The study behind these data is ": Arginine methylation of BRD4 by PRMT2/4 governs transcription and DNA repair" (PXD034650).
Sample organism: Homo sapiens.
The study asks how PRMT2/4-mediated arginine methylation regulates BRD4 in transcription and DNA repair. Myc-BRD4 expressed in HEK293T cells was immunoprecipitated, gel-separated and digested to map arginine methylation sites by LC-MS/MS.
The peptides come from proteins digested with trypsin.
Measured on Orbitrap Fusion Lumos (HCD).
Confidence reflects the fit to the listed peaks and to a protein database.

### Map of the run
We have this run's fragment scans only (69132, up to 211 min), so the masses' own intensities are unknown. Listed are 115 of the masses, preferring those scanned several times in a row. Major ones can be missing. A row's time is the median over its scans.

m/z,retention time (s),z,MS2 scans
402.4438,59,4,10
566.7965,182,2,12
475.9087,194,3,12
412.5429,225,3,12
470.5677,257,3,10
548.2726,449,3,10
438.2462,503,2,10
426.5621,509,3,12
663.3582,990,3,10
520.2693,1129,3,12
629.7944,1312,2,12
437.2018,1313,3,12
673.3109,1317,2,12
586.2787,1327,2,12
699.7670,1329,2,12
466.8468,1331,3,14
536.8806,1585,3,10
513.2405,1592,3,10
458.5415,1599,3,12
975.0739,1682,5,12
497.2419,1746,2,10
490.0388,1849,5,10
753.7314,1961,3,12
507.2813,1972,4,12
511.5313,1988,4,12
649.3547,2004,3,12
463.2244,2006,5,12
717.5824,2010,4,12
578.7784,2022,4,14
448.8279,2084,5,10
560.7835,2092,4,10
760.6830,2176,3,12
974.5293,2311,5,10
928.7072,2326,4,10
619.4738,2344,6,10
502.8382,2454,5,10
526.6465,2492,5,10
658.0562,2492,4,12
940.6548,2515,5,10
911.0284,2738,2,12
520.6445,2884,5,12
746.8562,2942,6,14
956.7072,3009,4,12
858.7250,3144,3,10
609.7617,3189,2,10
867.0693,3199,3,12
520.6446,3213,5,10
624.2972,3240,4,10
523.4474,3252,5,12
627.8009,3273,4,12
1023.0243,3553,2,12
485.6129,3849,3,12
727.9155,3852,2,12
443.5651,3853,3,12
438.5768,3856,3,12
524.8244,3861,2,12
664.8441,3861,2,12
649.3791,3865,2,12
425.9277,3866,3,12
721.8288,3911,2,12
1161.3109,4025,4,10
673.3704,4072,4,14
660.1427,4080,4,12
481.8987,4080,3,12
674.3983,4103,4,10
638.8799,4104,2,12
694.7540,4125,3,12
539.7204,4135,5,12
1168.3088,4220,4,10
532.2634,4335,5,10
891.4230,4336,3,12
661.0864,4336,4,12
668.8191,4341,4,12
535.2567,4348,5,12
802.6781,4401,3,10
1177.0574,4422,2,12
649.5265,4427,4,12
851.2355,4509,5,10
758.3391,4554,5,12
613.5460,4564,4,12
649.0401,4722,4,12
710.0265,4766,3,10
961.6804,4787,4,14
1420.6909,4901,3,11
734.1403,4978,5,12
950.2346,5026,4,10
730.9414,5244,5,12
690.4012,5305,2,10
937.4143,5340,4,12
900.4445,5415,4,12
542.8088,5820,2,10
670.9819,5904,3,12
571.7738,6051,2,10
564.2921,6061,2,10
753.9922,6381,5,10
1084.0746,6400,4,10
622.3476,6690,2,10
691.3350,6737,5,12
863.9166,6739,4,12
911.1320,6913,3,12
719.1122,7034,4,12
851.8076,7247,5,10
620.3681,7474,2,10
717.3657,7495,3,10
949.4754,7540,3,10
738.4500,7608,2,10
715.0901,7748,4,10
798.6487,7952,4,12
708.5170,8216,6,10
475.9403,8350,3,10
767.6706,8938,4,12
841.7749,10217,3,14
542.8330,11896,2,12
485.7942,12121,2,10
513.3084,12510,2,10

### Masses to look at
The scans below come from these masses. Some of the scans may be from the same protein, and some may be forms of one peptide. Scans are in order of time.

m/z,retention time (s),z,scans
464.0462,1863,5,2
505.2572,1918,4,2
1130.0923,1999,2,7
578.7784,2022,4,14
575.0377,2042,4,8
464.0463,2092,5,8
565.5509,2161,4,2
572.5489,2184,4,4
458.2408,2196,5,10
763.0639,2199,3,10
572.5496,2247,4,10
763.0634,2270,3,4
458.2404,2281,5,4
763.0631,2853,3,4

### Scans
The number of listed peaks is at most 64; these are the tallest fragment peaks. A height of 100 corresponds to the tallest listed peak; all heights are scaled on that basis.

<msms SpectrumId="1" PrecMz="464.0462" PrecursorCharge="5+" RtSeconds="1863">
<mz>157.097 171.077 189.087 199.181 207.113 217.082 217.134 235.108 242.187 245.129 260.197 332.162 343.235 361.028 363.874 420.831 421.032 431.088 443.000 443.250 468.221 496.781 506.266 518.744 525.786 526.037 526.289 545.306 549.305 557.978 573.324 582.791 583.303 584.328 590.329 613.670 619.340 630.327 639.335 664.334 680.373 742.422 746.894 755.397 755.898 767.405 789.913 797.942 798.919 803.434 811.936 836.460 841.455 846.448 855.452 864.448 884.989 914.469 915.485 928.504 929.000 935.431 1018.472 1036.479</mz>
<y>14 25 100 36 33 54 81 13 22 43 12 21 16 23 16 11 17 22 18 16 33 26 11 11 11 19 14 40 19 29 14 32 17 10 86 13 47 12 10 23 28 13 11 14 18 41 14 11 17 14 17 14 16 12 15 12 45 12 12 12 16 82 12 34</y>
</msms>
Annotation:
189.09 a2
217.08 b2
242.19 y2-H2O
260.20 y2
332.16 int(PFS)
363.87 y9³⁺
420.83 y18⁵⁺
421.03 y18⁵⁺ M+1
496.78 y8²⁺
545.31 y9²⁺
549.31 int(PEPPK)
557.98 y14³⁺
573.32 y5
590.33 y15³⁺
619.34 y16³⁺
680.37 int(PSLRPE)
767.41 y6
836.46 y14²⁺
884.99 y15²⁺
928.50 y16²⁺
929.00 y16²⁺ M+1
Possible sequences:
1. SEPFSPSLRPEPPKH(cam)PESIK (doubtful, 35%)
Source protein: Bromodomain-containing protein 4 (BRD4, O60885), if the peptide is right

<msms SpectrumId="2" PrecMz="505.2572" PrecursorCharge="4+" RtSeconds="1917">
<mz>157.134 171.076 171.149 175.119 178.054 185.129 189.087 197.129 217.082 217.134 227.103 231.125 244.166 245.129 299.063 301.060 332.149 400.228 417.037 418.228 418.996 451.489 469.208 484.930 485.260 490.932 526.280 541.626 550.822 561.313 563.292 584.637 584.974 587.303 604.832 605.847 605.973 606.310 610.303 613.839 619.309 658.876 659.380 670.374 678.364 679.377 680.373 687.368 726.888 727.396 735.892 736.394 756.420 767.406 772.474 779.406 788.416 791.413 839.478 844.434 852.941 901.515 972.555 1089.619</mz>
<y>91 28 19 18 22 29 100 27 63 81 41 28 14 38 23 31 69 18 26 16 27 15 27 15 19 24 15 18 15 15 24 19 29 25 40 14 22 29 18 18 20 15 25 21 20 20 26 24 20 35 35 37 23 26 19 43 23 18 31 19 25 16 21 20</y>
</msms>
Annotation:
189.09 a2
217.08 b2
332.15 y3
469.21 y4
490.93 y13³⁺
587.30 y10²⁺
678.36 y12-H2O²⁺
680.37 int(PSLRPE)
687.37 y12²⁺
726.89 y13-H2O²⁺
735.89 y13²⁺
736.39 y13²⁺ M+1
779.41 y14²⁺
791.41 y7
844.43 y15-NH3²⁺
852.94 y15²⁺
Possible sequences:
1. SEPFSPSLRPEPPKHPES (confident, 99%)
Source protein: Bromodomain-containing protein 4 (BRD4, O60885)

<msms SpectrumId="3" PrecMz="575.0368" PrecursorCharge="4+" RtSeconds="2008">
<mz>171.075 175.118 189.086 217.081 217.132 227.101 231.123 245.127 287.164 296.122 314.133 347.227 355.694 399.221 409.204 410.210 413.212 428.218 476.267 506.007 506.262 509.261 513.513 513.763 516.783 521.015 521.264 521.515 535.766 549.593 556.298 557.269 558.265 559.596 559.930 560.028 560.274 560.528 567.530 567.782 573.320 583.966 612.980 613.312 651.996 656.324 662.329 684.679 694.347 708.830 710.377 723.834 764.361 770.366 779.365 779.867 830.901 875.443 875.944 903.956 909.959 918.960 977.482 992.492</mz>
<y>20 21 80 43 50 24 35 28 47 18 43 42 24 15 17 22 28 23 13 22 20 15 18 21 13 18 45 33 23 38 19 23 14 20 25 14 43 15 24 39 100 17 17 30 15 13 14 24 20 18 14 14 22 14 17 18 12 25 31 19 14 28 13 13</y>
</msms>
Annotation:
189.09 a2
217.08 b2
287.16 y5²⁺
296.12 b3-H2O
314.13 b3
347.23 y3
355.69 y6²⁺
476.27 y4
521.02 y18⁴⁺
556.30 y5-NH3
573.32 y5
583.97 y15³⁺
612.98 y16³⁺
613.31 y16³⁺ M+1
694.35 y18³⁺
710.38 y6
875.44 y15²⁺
875.94 y15²⁺ M+1
909.96 y16-H2O²⁺
918.96 y16²⁺
992.49 y17²⁺
Possible sequences:
1. SEPFSPSLRPEPPKHPESIK with a calcium ion in place of two protons (+37.947 Da) (unlocalised) (tentative, 40%)
Source protein: Bromodomain-containing protein 4 (BRD4, O60885), if the peptide is right

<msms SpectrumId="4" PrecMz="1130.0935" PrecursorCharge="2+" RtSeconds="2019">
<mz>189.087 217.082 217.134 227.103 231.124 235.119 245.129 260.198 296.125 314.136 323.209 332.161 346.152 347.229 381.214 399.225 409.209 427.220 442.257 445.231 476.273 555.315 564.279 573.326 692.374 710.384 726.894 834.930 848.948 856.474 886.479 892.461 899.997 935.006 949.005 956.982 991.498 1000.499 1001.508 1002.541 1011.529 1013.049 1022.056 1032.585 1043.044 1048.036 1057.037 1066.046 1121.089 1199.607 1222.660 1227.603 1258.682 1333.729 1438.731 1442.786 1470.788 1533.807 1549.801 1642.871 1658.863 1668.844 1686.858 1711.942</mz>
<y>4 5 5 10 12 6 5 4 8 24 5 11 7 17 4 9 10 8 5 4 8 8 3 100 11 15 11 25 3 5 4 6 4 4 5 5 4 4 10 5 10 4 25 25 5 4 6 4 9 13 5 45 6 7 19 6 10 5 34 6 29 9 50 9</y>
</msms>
Relative to scan 2, this peptide measures about 241.17 Da heavier. Shared peaks include scan 2's b2. Moved by the same mass, divided by the ion's charge: scan 2's y3 to 573.33 (y5 here), y4 to 710.38 (y6 here), y7 to 1032.59 (y9 here), y13²⁺ to 856.47 (y15²⁺ here), y14²⁺ to 900.00 (y16²⁺ here).
Annotation:
189.09 a2
217.08 b2
217.13 int(PF-CO)
227.10 int(EP)
235.12 int(HP)
245.13 int(PF)
260.20 y2
296.13 b3-H2O
314.14 b3
323.21 int(PPK)
332.16 int(PFS)
347.23 y3
427.22 int(PESI)
476.27 y4
555.32 y5-H2O
573.33 y5
692.37 y6-H2O
710.38 y6
834.93 b15-H2O²⁺
856.47 y15²⁺
892.46 b16²⁺
900.00 y16²⁺
956.98 b17²⁺
991.50 b18-H2O²⁺
1000.50 b18²⁺
1001.51 b9
1013.05 y18-H2O²⁺
1022.06 y18²⁺
1032.59 y9
1048.04 b19-H2O²⁺
1057.04 b19²⁺
1121.09 prec-H2O²⁺
1199.61 a11
1227.60 b11
1258.68 y11
1549.80 b14
1658.86 a15
1668.84 b15-H2O
1686.86 b15
1711.94 y15
Possible sequences:
1. SEPFSPSLRPEPPKHPESIK (confident, 99%)
Source protein: Bromodomain-containing protein 4 (BRD4, O60885)

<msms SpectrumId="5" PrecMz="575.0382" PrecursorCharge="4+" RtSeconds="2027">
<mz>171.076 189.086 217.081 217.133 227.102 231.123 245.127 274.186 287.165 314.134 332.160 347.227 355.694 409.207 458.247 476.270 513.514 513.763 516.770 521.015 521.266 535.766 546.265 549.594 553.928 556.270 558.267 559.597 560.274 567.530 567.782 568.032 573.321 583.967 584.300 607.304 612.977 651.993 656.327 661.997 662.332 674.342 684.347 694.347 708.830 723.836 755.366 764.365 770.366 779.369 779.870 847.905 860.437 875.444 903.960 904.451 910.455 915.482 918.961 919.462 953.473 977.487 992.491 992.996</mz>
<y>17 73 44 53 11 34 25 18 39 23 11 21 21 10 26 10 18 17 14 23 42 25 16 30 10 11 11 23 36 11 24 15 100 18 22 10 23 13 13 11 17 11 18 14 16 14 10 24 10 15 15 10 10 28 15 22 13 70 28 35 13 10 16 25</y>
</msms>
Annotation:
189.09 a2
217.08 b2
287.17 y5²⁺
314.13 b3
332.16 int(PFS)
347.23 y3
355.69 y6²⁺
476.27 y4
521.02 y18⁴⁺
521.27 y18⁴⁺ M+1
573.32 y5
583.97 y15³⁺
584.30 y15³⁺ M+1
612.98 y16³⁺
662.00 y17³⁺
662.33 y17³⁺ M+1
694.35 y18³⁺
875.44 y15²⁺
910.46 y16-NH3²⁺
918.96 y16²⁺
919.46 y16²⁺ M+1
992.49 y17²⁺
993.00 y17²⁺ M+1
Possible sequences:
1. SEPFSPSLRPEPPKHPESIK with a calcium ion in place of two protons (+37.947 Da) (unlocalised) (tentative, 40%)
Source protein: Bromodomain-containing protein 4 (BRD4, O60885), if the peptide is right

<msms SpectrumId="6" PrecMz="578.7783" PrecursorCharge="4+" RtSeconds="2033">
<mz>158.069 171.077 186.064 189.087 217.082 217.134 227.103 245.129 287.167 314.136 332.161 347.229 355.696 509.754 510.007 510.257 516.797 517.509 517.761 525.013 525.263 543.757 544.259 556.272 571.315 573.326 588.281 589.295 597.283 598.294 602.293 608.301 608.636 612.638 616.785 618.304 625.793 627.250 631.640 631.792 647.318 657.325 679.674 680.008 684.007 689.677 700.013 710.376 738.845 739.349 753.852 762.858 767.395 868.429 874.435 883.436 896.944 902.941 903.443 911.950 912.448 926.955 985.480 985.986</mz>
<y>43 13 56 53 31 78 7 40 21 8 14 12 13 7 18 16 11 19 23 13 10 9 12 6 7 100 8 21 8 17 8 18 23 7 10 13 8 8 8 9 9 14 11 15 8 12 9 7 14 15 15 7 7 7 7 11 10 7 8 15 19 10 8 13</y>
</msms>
Annotation:
189.09 a2
217.08 b2
287.17 y5²⁺
314.14 b3
332.16 int(PFS)
347.23 y3
355.70 y6²⁺
516.80 y9²⁺
573.33 y5
Possible sequences:
1. SEPFSPSLRPEPPKHPESIK with an iron(III) ion in place of three protons (+52.911 Da); the site is not settled (tentative, 40%)
Source protein: Bromodomain-containing protein 4 (BRD4, O60885), if the peptide is right

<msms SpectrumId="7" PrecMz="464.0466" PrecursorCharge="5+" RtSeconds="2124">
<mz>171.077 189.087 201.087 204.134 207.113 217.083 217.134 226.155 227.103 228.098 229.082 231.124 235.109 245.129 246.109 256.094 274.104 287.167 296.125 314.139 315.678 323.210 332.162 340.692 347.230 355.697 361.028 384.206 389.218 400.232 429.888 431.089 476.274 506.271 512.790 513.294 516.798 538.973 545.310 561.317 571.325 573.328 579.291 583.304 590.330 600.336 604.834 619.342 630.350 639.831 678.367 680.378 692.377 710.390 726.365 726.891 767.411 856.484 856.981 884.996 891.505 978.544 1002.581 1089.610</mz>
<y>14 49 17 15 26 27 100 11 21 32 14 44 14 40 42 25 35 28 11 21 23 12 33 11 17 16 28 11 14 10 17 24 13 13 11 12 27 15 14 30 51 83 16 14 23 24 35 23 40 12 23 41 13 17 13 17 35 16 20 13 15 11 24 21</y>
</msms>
Annotation:
189.09 a2
217.08 b2
287.17 y5²⁺
296.13 b3-H2O
314.14 b3
332.16 int(PFS)
347.23 y3
355.70 y6²⁺
476.27 y4
545.31 y9²⁺
573.33 y5
590.33 y15³⁺
619.34 y16³⁺
680.38 int(PSLRPE)
692.38 y6-H2O
710.39 y6
885.00 y15²⁺
1089.61 y9
Possible sequences:
1. SEPFSPSLRPEPPK(cam)HPESIK (doubtful, 25%)
2. SEPFSPSLRPEPPKH(cam)PESIK (doubtful, 10%)
Source protein: Bromodomain-containing protein 4 (BRD4, O60885), if the peptide is right

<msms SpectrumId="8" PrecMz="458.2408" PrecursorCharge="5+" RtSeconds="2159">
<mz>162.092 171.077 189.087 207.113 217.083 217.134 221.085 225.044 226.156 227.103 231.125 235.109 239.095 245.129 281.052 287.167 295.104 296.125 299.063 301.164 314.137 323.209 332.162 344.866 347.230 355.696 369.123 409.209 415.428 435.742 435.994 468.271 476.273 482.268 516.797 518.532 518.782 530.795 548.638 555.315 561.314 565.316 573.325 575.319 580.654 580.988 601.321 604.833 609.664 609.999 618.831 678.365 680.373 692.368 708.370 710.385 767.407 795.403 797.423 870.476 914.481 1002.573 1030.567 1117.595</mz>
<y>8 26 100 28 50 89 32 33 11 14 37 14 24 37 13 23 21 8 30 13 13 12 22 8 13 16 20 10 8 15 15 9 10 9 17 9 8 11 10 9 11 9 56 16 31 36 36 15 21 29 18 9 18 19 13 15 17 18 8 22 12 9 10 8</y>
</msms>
Relative to scan 4, this peptide measures about 28.00 Da heavier. The peaks in common include that scan's b2, b3, y3, y4, y5 and y6. Shifted by that mass, divided by the ion's charge: that scan's y15²⁺ to 870.48.
Annotation:
189.09 a2
217.08 b2
287.17 y5²⁺
296.13 b3-H2O
314.14 b3
323.21 int(PPK)
332.16 int(PFS)
344.87 y9³⁺
347.23 y3
355.70 y6²⁺
468.27 y8²⁺
476.27 y4
516.80 y9²⁺
555.32 y5-H2O
573.33 y5
580.65 y15³⁺
580.99 y15³⁺ M+1
609.66 y16³⁺
610.00 y16³⁺ M+1
692.37 y6-H2O
708.37 int(PS(fo)LRPE)
710.39 y6
870.48 y15²⁺
Possible sequences:
1. SEPFSPS(fo)LRPEPPKHPESIK (tentative, 60%)
2. SEPFSPSLRPEPPK(fo)HPESIK (doubtful, 15%)
3. SEPFS(fo)PSLRPEPPKHPESIK (doubtful, 5%)
Source protein: Bromodomain-containing protein 4 (BRD4, O60885), if the peptide is right

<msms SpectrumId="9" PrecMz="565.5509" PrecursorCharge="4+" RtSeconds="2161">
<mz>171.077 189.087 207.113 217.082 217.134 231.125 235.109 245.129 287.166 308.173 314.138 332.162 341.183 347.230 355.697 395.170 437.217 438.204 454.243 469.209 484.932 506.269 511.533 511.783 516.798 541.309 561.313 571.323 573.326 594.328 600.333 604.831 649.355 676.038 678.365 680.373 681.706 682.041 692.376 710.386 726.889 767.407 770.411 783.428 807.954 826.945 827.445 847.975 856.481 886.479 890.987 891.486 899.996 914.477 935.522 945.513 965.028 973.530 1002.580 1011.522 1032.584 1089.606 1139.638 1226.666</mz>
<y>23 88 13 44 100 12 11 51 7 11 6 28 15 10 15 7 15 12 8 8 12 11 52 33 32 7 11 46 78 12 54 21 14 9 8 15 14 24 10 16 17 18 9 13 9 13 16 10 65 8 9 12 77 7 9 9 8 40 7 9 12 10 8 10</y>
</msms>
The same neutral mass as scan 4, in a different charge state, but 2 min later. Shared peaks include that scan's b2, b3, y3, y5, y6, y9, y15²⁺ and y16²⁺.
Annotation:
189.09 a2
207.11 int(FS-CO)
217.08 b2
217.13 int(PF-CO)
235.11 int(FS)
245.13 int(PF)
287.17 y5²⁺
314.14 b3
332.16 int(PFS)
347.23 y3
355.70 y6²⁺
511.53 y18⁴⁺
511.78 y18⁴⁺ M+1
516.80 y9²⁺
571.32 y15³⁺
573.33 y5
600.33 y16³⁺
649.36 y17³⁺
680.37 int(PSLRPE)
681.71 y18³⁺
682.04 y18³⁺ M+1
692.38 y6-H2O
710.39 y6
807.95 y14²⁺
847.98 y15-NH3²⁺
856.48 y15²⁺
890.99 y16-H2O²⁺
891.49 y16-NH3²⁺
900.00 y16²⁺
973.53 y17²⁺
1032.58 y9
Possible sequences:
1. SEPFSPSLRPEPPKHPESIK (confident, 99%)
Source protein: Bromodomain-containing protein 4 (BRD4, O60885)

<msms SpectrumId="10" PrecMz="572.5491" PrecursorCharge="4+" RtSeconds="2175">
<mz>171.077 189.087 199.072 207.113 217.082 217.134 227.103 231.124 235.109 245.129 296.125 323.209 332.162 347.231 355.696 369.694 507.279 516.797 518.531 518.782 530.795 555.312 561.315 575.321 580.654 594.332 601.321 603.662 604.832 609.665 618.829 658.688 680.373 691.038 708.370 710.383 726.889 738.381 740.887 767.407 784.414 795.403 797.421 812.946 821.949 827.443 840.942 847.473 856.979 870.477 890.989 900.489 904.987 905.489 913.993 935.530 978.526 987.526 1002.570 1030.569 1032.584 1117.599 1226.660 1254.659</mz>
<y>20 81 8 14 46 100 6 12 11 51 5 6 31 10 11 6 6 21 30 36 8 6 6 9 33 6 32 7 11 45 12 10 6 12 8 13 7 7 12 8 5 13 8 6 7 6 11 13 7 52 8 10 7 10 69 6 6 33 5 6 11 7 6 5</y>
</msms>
Annotation:
189.09 a2
199.07 b2-H2O
207.11 int(FS-CO)
217.08 b2
217.13 int(PF-CO)
227.10 int(EP)
235.11 int(FS)
245.13 int(PF)
296.13 b3-H2O
323.21 int(PPK)
332.16 int(PFS)
347.23 y3
355.70 y6²⁺
516.80 y9²⁺
518.53 y18⁴⁺
518.78 y18⁴⁺ M+1
555.31 y5-H2O
580.65 y15³⁺
609.67 y16³⁺
658.69 y17³⁺
691.04 y18³⁺
708.37 int(PS(fo)LRPE)
710.38 y6
812.95 y14-H2O²⁺
821.95 y14²⁺
870.48 y15²⁺
904.99 y16-H2O²⁺
905.49 y16-H2O²⁺ M+1
913.99 y16²⁺
935.53 y8
978.53 y17-H2O²⁺
987.53 y17²⁺
1032.58 y9
Possible sequences:
1. SEPFSPS(fo)LRPEPPKHPESIK (doubtful, 35%)
Source protein: Bromodomain-containing protein 4 (BRD4, O60885), if the peptide is right

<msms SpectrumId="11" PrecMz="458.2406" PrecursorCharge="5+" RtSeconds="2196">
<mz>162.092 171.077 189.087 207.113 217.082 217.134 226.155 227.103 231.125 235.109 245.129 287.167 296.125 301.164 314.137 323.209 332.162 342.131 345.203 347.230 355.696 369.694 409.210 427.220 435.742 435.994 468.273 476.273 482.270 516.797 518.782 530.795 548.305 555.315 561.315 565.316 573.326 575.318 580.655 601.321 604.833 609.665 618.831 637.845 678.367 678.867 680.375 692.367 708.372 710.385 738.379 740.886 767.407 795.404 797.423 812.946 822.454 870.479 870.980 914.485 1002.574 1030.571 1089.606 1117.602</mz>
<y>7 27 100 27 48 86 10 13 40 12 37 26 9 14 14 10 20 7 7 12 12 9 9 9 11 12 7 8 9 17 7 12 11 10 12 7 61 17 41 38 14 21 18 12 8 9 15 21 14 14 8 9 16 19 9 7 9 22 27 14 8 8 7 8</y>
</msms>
Relative to scan 9, this peptide measures about 27.99 Da heavier. Recurring here: scan 9's b2, b3, y3, y5, y5²⁺, y6, y6²⁺ and y9²⁺. Shifted by that mass, divided by the ion's charge: scan 9's y15²⁺ to 870.48, y15³⁺ to 580.66, y16³⁺ to 609.67.
Annotation:
189.09 a2
217.08 b2
287.17 y5²⁺
296.13 b3-H2O
314.14 b3
323.21 int(PPK)
332.16 int(PFS)
347.23 y3
355.70 y6²⁺
427.22 int(PESI)
468.27 y8²⁺
476.27 y4
482.27 int(PS(fo)LR)
516.80 y9²⁺
548.31 y14³⁺
555.32 y5-H2O
573.33 y5
580.66 y15³⁺
609.67 y16³⁺
708.37 int(PS(fo)LRPE)
710.39 y6
812.95 y14-H2O²⁺
870.48 y15²⁺
870.98 y15²⁺ M+1
Possible sequences:
1. SEPFSPS(fo)LRPEPPKHPESIK (tentative, 55%)
2. SEPFSPSLRPEPPK(fo)HPESIK (doubtful, 20%)
Source protein: Bromodomain-containing protein 4 (BRD4, O60885), if the peptide is right

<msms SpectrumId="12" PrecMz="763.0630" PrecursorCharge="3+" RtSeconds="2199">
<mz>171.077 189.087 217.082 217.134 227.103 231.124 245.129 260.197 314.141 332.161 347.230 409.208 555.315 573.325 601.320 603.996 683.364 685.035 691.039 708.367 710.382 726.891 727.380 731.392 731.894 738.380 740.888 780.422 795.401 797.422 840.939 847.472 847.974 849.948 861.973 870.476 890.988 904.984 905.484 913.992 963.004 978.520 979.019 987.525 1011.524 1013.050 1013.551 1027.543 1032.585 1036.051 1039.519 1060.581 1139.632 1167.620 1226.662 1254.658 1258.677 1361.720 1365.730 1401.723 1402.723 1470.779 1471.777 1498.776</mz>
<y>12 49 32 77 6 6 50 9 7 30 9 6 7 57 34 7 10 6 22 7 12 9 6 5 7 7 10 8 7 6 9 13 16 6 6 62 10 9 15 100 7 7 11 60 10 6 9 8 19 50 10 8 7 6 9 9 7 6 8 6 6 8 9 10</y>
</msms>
Compared with scan 9, the neutral mass is about 27.99 Da heavier. Shared peaks include that scan's b2, y3, y5, y6 and y9. Shifted by that mass, divided by the ion's charge: scan 9's y15²⁺ to 870.48, y16²⁺ to 913.99, y17²⁺ to 987.53, y18³⁺ to 691.04.
Annotation:
189.09 a2
217.08 b2
217.13 int(PF-CO)
227.10 int(EP)
245.13 int(PF)
260.20 y2
332.16 int(PFS)
347.23 y3
555.32 y5-H2O
573.33 y5
691.04 y18³⁺
708.37 int(PS(fo)LRPE)
710.38 y6
870.48 y15²⁺
904.98 y16-H2O²⁺
905.48 y16-NH3²⁺
913.99 y16²⁺
978.52 y17-H2O²⁺
979.02 y17-NH3²⁺
987.53 y17²⁺
1027.54 y18-NH3²⁺
1032.59 y9
1036.05 y18²⁺
1258.68 y11
Possible sequences:
1. SEPFSPS(fo)LRPEPPKHPESIK (fairly confident, 85%)
Source protein: Bromodomain-containing protein 4 (BRD4, O60885)

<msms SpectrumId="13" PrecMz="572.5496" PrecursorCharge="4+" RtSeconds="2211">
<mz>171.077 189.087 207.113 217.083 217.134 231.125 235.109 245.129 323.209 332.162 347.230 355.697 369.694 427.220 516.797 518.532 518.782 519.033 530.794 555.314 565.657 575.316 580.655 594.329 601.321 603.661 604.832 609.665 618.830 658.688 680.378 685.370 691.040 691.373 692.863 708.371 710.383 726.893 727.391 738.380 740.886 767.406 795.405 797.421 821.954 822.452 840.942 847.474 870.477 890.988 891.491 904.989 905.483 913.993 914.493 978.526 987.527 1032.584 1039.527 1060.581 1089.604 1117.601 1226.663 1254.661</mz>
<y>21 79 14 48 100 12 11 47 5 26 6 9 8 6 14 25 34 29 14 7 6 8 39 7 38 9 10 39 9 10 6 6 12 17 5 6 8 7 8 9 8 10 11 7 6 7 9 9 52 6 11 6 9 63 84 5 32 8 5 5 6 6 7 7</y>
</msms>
Annotation:
189.09 a2
207.11 int(FS-CO)
217.08 b2
217.13 int(PF-CO)
235.11 int(FS)
245.13 int(PF)
323.21 int(PPK)
332.16 int(PFS)
369.69 y6²⁺
518.53 y18⁴⁺
518.78 y18⁴⁺ M+1
519.03 y18⁴⁺ M+2
530.79 y9²⁺
580.66 y15³⁺
601.32 y5
609.67 y16³⁺
658.69 y17³⁺
680.38 int(PSLRPE)
691.04 y18³⁺
691.37 y18³⁺ M+1
738.38 y6
821.95 y14²⁺
822.45 y14²⁺ M+1
870.48 y15²⁺
904.99 y16-H2O²⁺
905.48 y16-NH3²⁺
913.99 y16²⁺
914.49 y16²⁺ M+1
978.53 y17-H2O²⁺
987.53 y17²⁺
1060.58 y9
Possible sequences:
1. SEPFSPSLRPEPPKHPES(fo)IK (doubtful, 20%)
2. SEPFSPS(fo)LRPEPPKHPESIK (doubtful, 5%)
Source protein: Bromodomain-containing protein 4 (BRD4, O60885), if the peptide is right

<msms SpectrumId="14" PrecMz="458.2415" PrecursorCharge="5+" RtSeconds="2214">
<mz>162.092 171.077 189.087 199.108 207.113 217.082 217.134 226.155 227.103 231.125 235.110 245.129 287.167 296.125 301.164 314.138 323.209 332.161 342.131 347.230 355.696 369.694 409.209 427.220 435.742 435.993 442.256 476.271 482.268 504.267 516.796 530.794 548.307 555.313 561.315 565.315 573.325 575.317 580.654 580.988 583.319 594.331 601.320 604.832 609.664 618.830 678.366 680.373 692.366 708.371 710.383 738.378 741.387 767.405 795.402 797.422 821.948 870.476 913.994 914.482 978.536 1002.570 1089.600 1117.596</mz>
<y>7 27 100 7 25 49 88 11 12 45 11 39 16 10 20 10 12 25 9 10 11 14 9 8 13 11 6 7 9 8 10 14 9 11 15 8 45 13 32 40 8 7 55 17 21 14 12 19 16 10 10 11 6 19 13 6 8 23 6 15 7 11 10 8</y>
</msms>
The same neutral mass as scan 12, at another charge and at about the same time. A modification may sit on another residue here, which would move the fragments between the two sites. Shared peaks include that scan's b2, y3, y5, y6, y15²⁺ and y16²⁺.
Annotation:
189.09 a2
217.08 b2
287.17 y5²⁺
296.13 b3-H2O
314.14 b3
332.16 int(PFS)
347.23 y3
355.70 y6²⁺
427.22 int(PESI)
476.27 y4
482.27 y8²⁺
530.79 y9²⁺
548.31 y14³⁺
555.31 y5-H2O
573.33 y5
580.65 y15³⁺
580.99 y15³⁺ M+1
609.66 y16³⁺
680.37 int(PSLRPE)
692.37 y6-H2O
710.38 y6
821.95 y14²⁺
870.48 y15²⁺
913.99 y16²⁺
Possible sequences:
1. SEPFSPSLRPEPPK(fo)HPESIK (leaning, 65%)
2. SEPFSPS(fo)LRPEPPKHPESIK (doubtful, 10%)
3. SEPFSPSLRPEPPKHPES(fo)IK (doubtful, 5%)
Source protein: Bromodomain-containing protein 4 (BRD4, O60885), if the peptide is right

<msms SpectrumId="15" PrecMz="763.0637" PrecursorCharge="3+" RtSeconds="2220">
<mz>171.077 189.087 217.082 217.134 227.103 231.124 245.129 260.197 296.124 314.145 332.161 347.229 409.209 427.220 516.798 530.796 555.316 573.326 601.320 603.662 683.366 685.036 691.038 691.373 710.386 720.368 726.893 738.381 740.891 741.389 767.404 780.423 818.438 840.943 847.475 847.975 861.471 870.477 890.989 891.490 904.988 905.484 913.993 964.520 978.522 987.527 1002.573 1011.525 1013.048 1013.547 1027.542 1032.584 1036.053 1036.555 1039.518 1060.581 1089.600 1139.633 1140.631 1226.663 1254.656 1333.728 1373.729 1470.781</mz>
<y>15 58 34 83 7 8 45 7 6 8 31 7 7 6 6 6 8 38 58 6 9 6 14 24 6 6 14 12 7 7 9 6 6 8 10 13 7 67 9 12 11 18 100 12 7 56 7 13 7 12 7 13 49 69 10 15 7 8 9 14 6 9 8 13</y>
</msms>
Annotation: none
Possible sequences: not identified

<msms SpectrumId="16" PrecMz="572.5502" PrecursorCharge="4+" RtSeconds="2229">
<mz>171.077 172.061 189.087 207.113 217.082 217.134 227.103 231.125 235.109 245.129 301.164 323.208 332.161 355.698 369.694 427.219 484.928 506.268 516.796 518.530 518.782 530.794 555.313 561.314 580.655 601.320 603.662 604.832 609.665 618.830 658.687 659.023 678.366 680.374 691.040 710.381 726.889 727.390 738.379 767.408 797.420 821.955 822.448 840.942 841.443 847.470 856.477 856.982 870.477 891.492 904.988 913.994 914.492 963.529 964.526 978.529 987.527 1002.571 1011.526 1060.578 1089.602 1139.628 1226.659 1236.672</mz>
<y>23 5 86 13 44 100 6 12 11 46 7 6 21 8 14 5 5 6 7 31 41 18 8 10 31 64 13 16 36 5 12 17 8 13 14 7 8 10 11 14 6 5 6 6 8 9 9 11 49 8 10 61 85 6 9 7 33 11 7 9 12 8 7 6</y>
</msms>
Annotation:
189.09 a2
207.11 int(FS-CO)
217.08 b2
217.13 int(PF-CO)
227.10 int(EP)
235.11 int(FS)
245.13 int(PF)
301.16 y5²⁺
323.21 int(PPK)
332.16 int(PFS)
369.69 y6²⁺
518.53 y18⁴⁺
518.78 y18⁴⁺ M+1
530.79 y9²⁺
580.66 y15³⁺
601.32 y5
609.67 y16³⁺
658.69 y17³⁺
659.02 y17³⁺ M+1
680.37 int(PSLRPE)
691.04 y18³⁺
738.38 y6
821.96 y14²⁺
870.48 y15²⁺
904.99 y16-H2O²⁺
913.99 y16²⁺
914.49 y16²⁺ M+1
963.53 y8
978.53 y17-H2O²⁺
987.53 y17²⁺
1060.58 y9
Possible sequences:
1. SEPFSPSLRPEPPKHPES(fo)IK (doubtful, 35%)
Source protein: Bromodomain-containing protein 4 (BRD4, O60885), if the peptide is right

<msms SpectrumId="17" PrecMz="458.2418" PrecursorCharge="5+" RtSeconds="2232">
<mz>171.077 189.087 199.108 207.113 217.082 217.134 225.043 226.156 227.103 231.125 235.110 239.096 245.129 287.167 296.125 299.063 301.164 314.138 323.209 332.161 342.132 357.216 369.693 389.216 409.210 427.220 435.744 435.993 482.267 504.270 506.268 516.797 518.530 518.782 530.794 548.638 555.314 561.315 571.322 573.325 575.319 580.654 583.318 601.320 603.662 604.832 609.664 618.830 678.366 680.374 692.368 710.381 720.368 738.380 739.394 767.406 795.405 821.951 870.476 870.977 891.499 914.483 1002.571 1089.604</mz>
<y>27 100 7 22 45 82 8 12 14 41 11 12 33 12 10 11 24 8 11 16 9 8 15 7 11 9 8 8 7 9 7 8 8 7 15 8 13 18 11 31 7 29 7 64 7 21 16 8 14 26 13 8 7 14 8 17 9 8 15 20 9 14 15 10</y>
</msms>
Relative to scan 9, this peptide measures about 28.00 Da heavier. Shared peaks include that scan's b2 and b3. Moved by the same mass, divided by the ion's charge: scan 9's y5 to 601.32, y5²⁺ to 301.16, y6 to 738.38, y6²⁺ to 369.69, y9²⁺ to 530.79.
Annotation:
189.09 a2
217.08 b2
296.13 b3-H2O
301.16 y5²⁺
314.14 b3
323.21 int(PPK)
332.16 int(PFS)
342.13 int(PES(fo))
357.22 y3-H2O
369.69 y6²⁺
482.27 y8²⁺
504.27 y4
530.79 y9²⁺
580.65 y15³⁺
601.32 y5
609.66 y16³⁺
680.37 int(PSLRPE)
720.37 y6-H2O
738.38 y6
821.95 y14²⁺
870.48 y15²⁺
870.98 y15²⁺ M+1
Possible sequences:
1. SEPFSPSLRPEPPKHPES(fo)IK (fairly confident, 85%)
Source protein: Bromodomain-containing protein 4 (BRD4, O60885)

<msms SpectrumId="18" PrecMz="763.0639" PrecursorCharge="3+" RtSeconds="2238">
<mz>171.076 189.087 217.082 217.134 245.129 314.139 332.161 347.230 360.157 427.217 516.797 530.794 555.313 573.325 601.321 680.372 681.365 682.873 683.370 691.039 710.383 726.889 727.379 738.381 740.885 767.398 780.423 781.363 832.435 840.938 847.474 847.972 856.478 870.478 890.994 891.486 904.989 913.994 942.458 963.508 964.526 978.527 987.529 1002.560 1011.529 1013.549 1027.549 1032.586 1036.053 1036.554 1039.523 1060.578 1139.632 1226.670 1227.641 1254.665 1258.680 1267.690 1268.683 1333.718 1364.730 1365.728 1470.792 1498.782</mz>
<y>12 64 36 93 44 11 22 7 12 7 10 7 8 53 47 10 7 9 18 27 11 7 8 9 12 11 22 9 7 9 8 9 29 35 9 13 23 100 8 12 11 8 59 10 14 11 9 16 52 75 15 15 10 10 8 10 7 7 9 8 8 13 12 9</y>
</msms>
Annotation:
189.09 a2
217.08 b2
217.13 int(PF-CO)
245.13 int(PF)
332.16 int(PFS)
347.23 y3
427.22 int(PESI)
516.80 y9²⁺
555.31 y5-H2O
573.33 y5
691.04 y18³⁺
710.38 y6
870.48 y15²⁺
904.99 y16-H2O²⁺
913.99 y16²⁺
978.53 y17-H2O²⁺
987.53 y17²⁺
1027.55 y18-NH3²⁺
1032.59 y9
1036.05 y18²⁺
1036.55 y18²⁺ M+1
1258.68 y11
Possible sequences:
1. SEPFSPS(fo)LRPEPPKHPESIK (doubtful, 20%)
2. SEPFS(fo)PSLRPEPPKHPESIK (doubtful, 20%)
Source protein: Bromodomain-containing protein 4 (BRD4, O60885), if the peptide is right

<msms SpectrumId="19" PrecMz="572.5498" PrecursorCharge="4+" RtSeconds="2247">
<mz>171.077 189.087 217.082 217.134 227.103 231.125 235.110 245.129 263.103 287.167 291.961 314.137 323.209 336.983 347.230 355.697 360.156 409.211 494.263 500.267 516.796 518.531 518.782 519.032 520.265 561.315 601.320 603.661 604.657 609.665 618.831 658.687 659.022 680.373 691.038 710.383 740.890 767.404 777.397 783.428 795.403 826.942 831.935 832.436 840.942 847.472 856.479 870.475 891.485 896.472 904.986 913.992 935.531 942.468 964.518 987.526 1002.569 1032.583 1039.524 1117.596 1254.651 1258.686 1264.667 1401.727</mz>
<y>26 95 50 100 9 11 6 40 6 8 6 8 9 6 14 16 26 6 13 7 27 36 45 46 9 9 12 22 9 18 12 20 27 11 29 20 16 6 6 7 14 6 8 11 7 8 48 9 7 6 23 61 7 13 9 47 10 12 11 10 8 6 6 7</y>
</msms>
The same neutral mass as scan 17, at another charge and at about the same time. A modification may sit on another residue here, which would move the fragments between the two sites. Shared peaks include that scan's b2, b3 and y16³⁺.
Annotation:
189.09 a2
217.08 b2
217.13 int(PF-CO)
227.10 int(EP)
235.11 int(FS(fo)-CO)
245.13 int(PF)
263.10 int(FS(fo))
287.17 y5²⁺
314.14 b3
323.21 int(PPK)
347.23 y3
355.70 y6²⁺
360.16 int(PFS(fo))
516.80 y9²⁺
518.53 y18⁴⁺
518.78 y18⁴⁺ M+1
519.03 y18⁴⁺ M+2
609.67 y16³⁺
658.69 y17³⁺
659.02 y17³⁺ M+1
680.37 int(PSLRPE)
691.04 y18³⁺
710.38 y6
847.47 y15-H2O²⁺
856.48 y15²⁺
904.99 y16-H2O²⁺
913.99 y16²⁺
935.53 y8
987.53 y17²⁺
1032.58 y9
1258.69 y11
Possible sequences:
1. SEPFS(fo)PSLRPEPPKHPESIK (leaning, 70%)
2. SEPFSPS(fo)LRPEPPKHPESIK (doubtful, 20%)
Source protein: Bromodomain-containing protein 4 (BRD4, O60885)

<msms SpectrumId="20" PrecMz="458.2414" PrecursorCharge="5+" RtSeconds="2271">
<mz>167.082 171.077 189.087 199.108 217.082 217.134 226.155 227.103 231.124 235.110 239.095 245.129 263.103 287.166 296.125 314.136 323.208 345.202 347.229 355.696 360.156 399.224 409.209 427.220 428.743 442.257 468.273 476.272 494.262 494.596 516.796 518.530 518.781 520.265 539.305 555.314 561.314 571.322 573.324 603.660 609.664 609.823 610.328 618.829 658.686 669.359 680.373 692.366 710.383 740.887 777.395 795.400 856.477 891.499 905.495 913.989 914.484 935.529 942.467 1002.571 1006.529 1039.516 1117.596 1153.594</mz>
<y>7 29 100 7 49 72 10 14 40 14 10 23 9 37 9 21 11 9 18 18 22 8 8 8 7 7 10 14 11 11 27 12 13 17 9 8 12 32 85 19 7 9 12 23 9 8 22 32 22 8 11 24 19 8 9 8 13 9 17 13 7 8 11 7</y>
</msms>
Same precursor as scan 17. A modification may sit on another residue here, which would move the fragments between the two sites. Shared peaks include scan 17's b2, b3 and y16³⁺.
Annotation:
189.09 a2
199.11 int(EP-CO)
217.08 b2
217.13 int(PF-CO)
226.16 int(PK)
227.10 int(EP)
235.11 int(FS(fo)-CO)
245.13 int(PF)
263.10 int(FS(fo))
287.17 y5²⁺
296.13 b3-H2O
314.14 b3
323.21 int(PPK)
347.23 y3
355.70 y6²⁺
360.16 int(PFS(fo))
427.22 int(PESI)
468.27 y8²⁺
476.27 y4
516.80 y9²⁺
555.31 y5-H2O
571.32 y15³⁺
573.32 y5
609.66 y16³⁺
658.69 y17³⁺
680.37 int(PSLRPE)
710.38 y6
856.48 y15²⁺
913.99 y16²⁺
914.48 y16²⁺ M+1
935.53 y8
Possible sequences:
1. SEPFS(fo)PSLRPEPPKHPESIK (leaning, 80%)
2. SEPFSPS(fo)LRPEPPKHPESIK (doubtful, 5%)
Source protein: Bromodomain-containing protein 4 (BRD4, O60885)

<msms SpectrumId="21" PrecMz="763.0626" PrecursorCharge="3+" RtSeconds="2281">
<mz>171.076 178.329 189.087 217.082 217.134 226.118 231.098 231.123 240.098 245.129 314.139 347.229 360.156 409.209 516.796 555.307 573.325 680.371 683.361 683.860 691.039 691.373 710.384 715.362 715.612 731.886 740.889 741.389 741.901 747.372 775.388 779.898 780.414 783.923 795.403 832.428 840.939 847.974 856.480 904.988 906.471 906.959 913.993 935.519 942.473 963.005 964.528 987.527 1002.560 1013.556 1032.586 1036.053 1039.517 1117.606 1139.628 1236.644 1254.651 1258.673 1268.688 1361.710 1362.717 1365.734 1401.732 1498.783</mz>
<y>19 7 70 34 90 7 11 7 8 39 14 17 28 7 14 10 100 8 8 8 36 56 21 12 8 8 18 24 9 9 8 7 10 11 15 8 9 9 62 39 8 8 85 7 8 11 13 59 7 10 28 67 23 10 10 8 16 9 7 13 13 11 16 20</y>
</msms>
The same precursor as scan 12. A modification may sit on another residue here, which would move the fragments between the two sites. Shared peaks include that scan's y5, y6, y9, y11, y16²⁺, y17²⁺, y18²⁺ and y18³⁺.
Annotation:
189.09 a2
217.08 b2
217.13 int(PF-CO)
245.13 int(PF)
314.14 b3
347.23 y3
360.16 int(PFS(fo))
516.80 y9²⁺
573.33 y5
680.37 int(PSLRPE)
691.04 y18³⁺
691.37 y18³⁺ M+1
710.38 y6
856.48 y15²⁺
904.99 y16-H2O²⁺
913.99 y16²⁺
987.53 y17²⁺
1032.59 y9
1036.05 y18²⁺
1258.67 y11
Possible sequences:
1. SEPFS(fo)PSLRPEPPKHPESIK (fairly confident, 90%)
Source protein: Bromodomain-containing protein 4 (BRD4, O60885)

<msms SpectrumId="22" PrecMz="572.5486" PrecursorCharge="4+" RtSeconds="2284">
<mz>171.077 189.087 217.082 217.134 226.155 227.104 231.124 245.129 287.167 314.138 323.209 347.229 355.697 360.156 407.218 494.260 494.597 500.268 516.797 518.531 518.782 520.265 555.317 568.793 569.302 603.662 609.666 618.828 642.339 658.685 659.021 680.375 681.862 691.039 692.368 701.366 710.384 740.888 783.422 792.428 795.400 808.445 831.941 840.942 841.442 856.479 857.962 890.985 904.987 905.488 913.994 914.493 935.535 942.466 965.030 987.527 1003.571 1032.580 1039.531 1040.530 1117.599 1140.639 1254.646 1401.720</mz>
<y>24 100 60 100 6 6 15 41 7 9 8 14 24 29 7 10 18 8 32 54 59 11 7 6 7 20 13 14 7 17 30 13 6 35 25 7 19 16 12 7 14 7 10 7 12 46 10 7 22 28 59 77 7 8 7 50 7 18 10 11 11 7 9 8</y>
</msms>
Annotation:
189.09 a2
217.08 b2
217.13 int(PF-CO)
226.16 int(PK)
227.10 int(EP)
245.13 int(PF)
287.17 y5²⁺
314.14 b3
323.21 int(PPK)
347.23 y3
355.70 y6²⁺
360.16 int(PFS(fo))
516.80 y9²⁺
518.53 y18⁴⁺
518.78 y18⁴⁺ M+1
555.32 y5-H2O
609.67 y16³⁺
658.69 y17³⁺
659.02 y17³⁺ M+1
680.38 int(PSLRPE)
691.04 y18³⁺
692.37 y6-H2O
710.38 y6
856.48 y15²⁺
904.99 y16-H2O²⁺
905.49 y16-NH3²⁺
913.99 y16²⁺
914.49 y16²⁺ M+1
935.54 y8
987.53 y17²⁺
1032.58 y9
Possible sequences:
1. SEPFS(fo)PSLRPEPPKHPESIK (tentative, 40%)
Source protein: Bromodomain-containing protein 4 (BRD4, O60885), if the peptide is right

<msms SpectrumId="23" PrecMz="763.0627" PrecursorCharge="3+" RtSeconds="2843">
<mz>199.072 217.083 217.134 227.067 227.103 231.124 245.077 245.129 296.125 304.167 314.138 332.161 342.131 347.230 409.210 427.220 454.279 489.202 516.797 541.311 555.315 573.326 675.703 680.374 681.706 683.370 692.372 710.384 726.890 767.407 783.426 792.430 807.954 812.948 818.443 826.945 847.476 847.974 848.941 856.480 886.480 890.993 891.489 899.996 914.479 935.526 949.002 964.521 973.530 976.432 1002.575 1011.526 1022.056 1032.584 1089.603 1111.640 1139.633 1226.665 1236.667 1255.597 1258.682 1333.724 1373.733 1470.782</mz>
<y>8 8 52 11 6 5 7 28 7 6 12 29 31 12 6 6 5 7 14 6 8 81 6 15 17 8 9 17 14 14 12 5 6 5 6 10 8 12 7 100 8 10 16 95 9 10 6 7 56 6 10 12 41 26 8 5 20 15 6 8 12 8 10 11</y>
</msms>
The same precursor as scan 21, but 9 min later. A modification may sit on another residue here, which would move the fragments between the two sites. Recurring here: that scan's y3, y5, y6, y9, y9²⁺, y11 and y15²⁺.
Annotation:
217.08 a2
217.13 int(PF-CO)
227.07 b2-H2O
227.10 int(EP)
245.08 b2
245.13 int(PF)
314.14 a3
332.16 int(PFS)
342.13 b3
347.23 y3
427.22 int(PESI)
454.28 int(PSLR)
489.20 b4
516.80 y9²⁺
555.32 y5-H2O
573.33 y5
680.37 int(PSLRPE)
681.71 y18³⁺
692.37 y6-H2O
710.38 y6
807.95 y14²⁺
847.48 y15-H2O²⁺
847.97 y15-NH3²⁺
856.48 y15²⁺
890.99 y16-H2O²⁺
891.49 y16-NH3²⁺
900.00 y16²⁺
935.53 y8
964.52 y17-H2O²⁺
973.53 y17²⁺
1022.06 y18²⁺
1032.58 y9
1255.60 b11
1258.68 y11
Possible sequences:
1. (fo)-SEPFSPSLRPEPPKHPESIK (leaning, 65%)
2. S(fo)EPFSPSLRPEPPKHPESIK (doubtful, 20%)
Source protein: Bromodomain-containing protein 4 (BRD4, O60885)

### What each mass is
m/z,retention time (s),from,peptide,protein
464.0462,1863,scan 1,SEPFSPSLRPEPPKH(cam)PESIK (only a guess),"BRD4, if the peptide is right"
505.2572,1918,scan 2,SEPFSPSLRPEPPKHPES,BRD4
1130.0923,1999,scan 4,SEPFSPSLRPEPPKHPESIK,BRD4
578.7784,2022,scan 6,SEPFSPSLRPEPPKHPESIK with an iron(III) ion in place of three protons (+52.911 Da); the site is not settled (only a guess),"BRD4, if the peptide is right"
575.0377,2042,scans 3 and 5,"SEPFSPSLRPEPPKHPESIK plus a calcium ion in place of two protons (+37.947 Da), site not determined (only a guess)","BRD4, if the peptide is right"
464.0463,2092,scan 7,SEPFSPSLRPEPPK(cam)HPESIK (only a guess),"BRD4, if the peptide is right"
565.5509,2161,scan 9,SEPFSPSLRPEPPKHPESIK,BRD4
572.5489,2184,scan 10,SEPFSPS(fo)LRPEPPKHPESIK (only a guess),"BRD4, if the peptide is right"
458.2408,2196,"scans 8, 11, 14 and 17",SEPFSPSLRPEPPKHPES(fo)IK,BRD4
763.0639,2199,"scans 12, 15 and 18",SEPFSPS(fo)LRPEPPKHPESIK,BRD4
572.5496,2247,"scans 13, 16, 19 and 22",SEPFS(fo)PSLRPEPPKHPESIK (site uncertain),BRD4
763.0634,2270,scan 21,SEPFS(fo)PSLRPEPPKHPESIK,BRD4
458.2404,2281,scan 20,SEPFS(fo)PSLRPEPPKHPESIK (site uncertain),BRD4
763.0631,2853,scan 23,(fo)-SEPFSPSLRPEPPKHPESIK (site uncertain),BRD4

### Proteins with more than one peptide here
- Scans 2, 4, 9, 12, 17, 19, 20, 21 and 23: 2 peptides of Bromodomain-containing protein 4 (BRD4, O60885). These scans cover residues 1122-1141 of its 1362 residues. Scans 1, 3, 5, 6, 7, 8, 10, 11, 13, 14, 16, 18 and 22 may belong here too.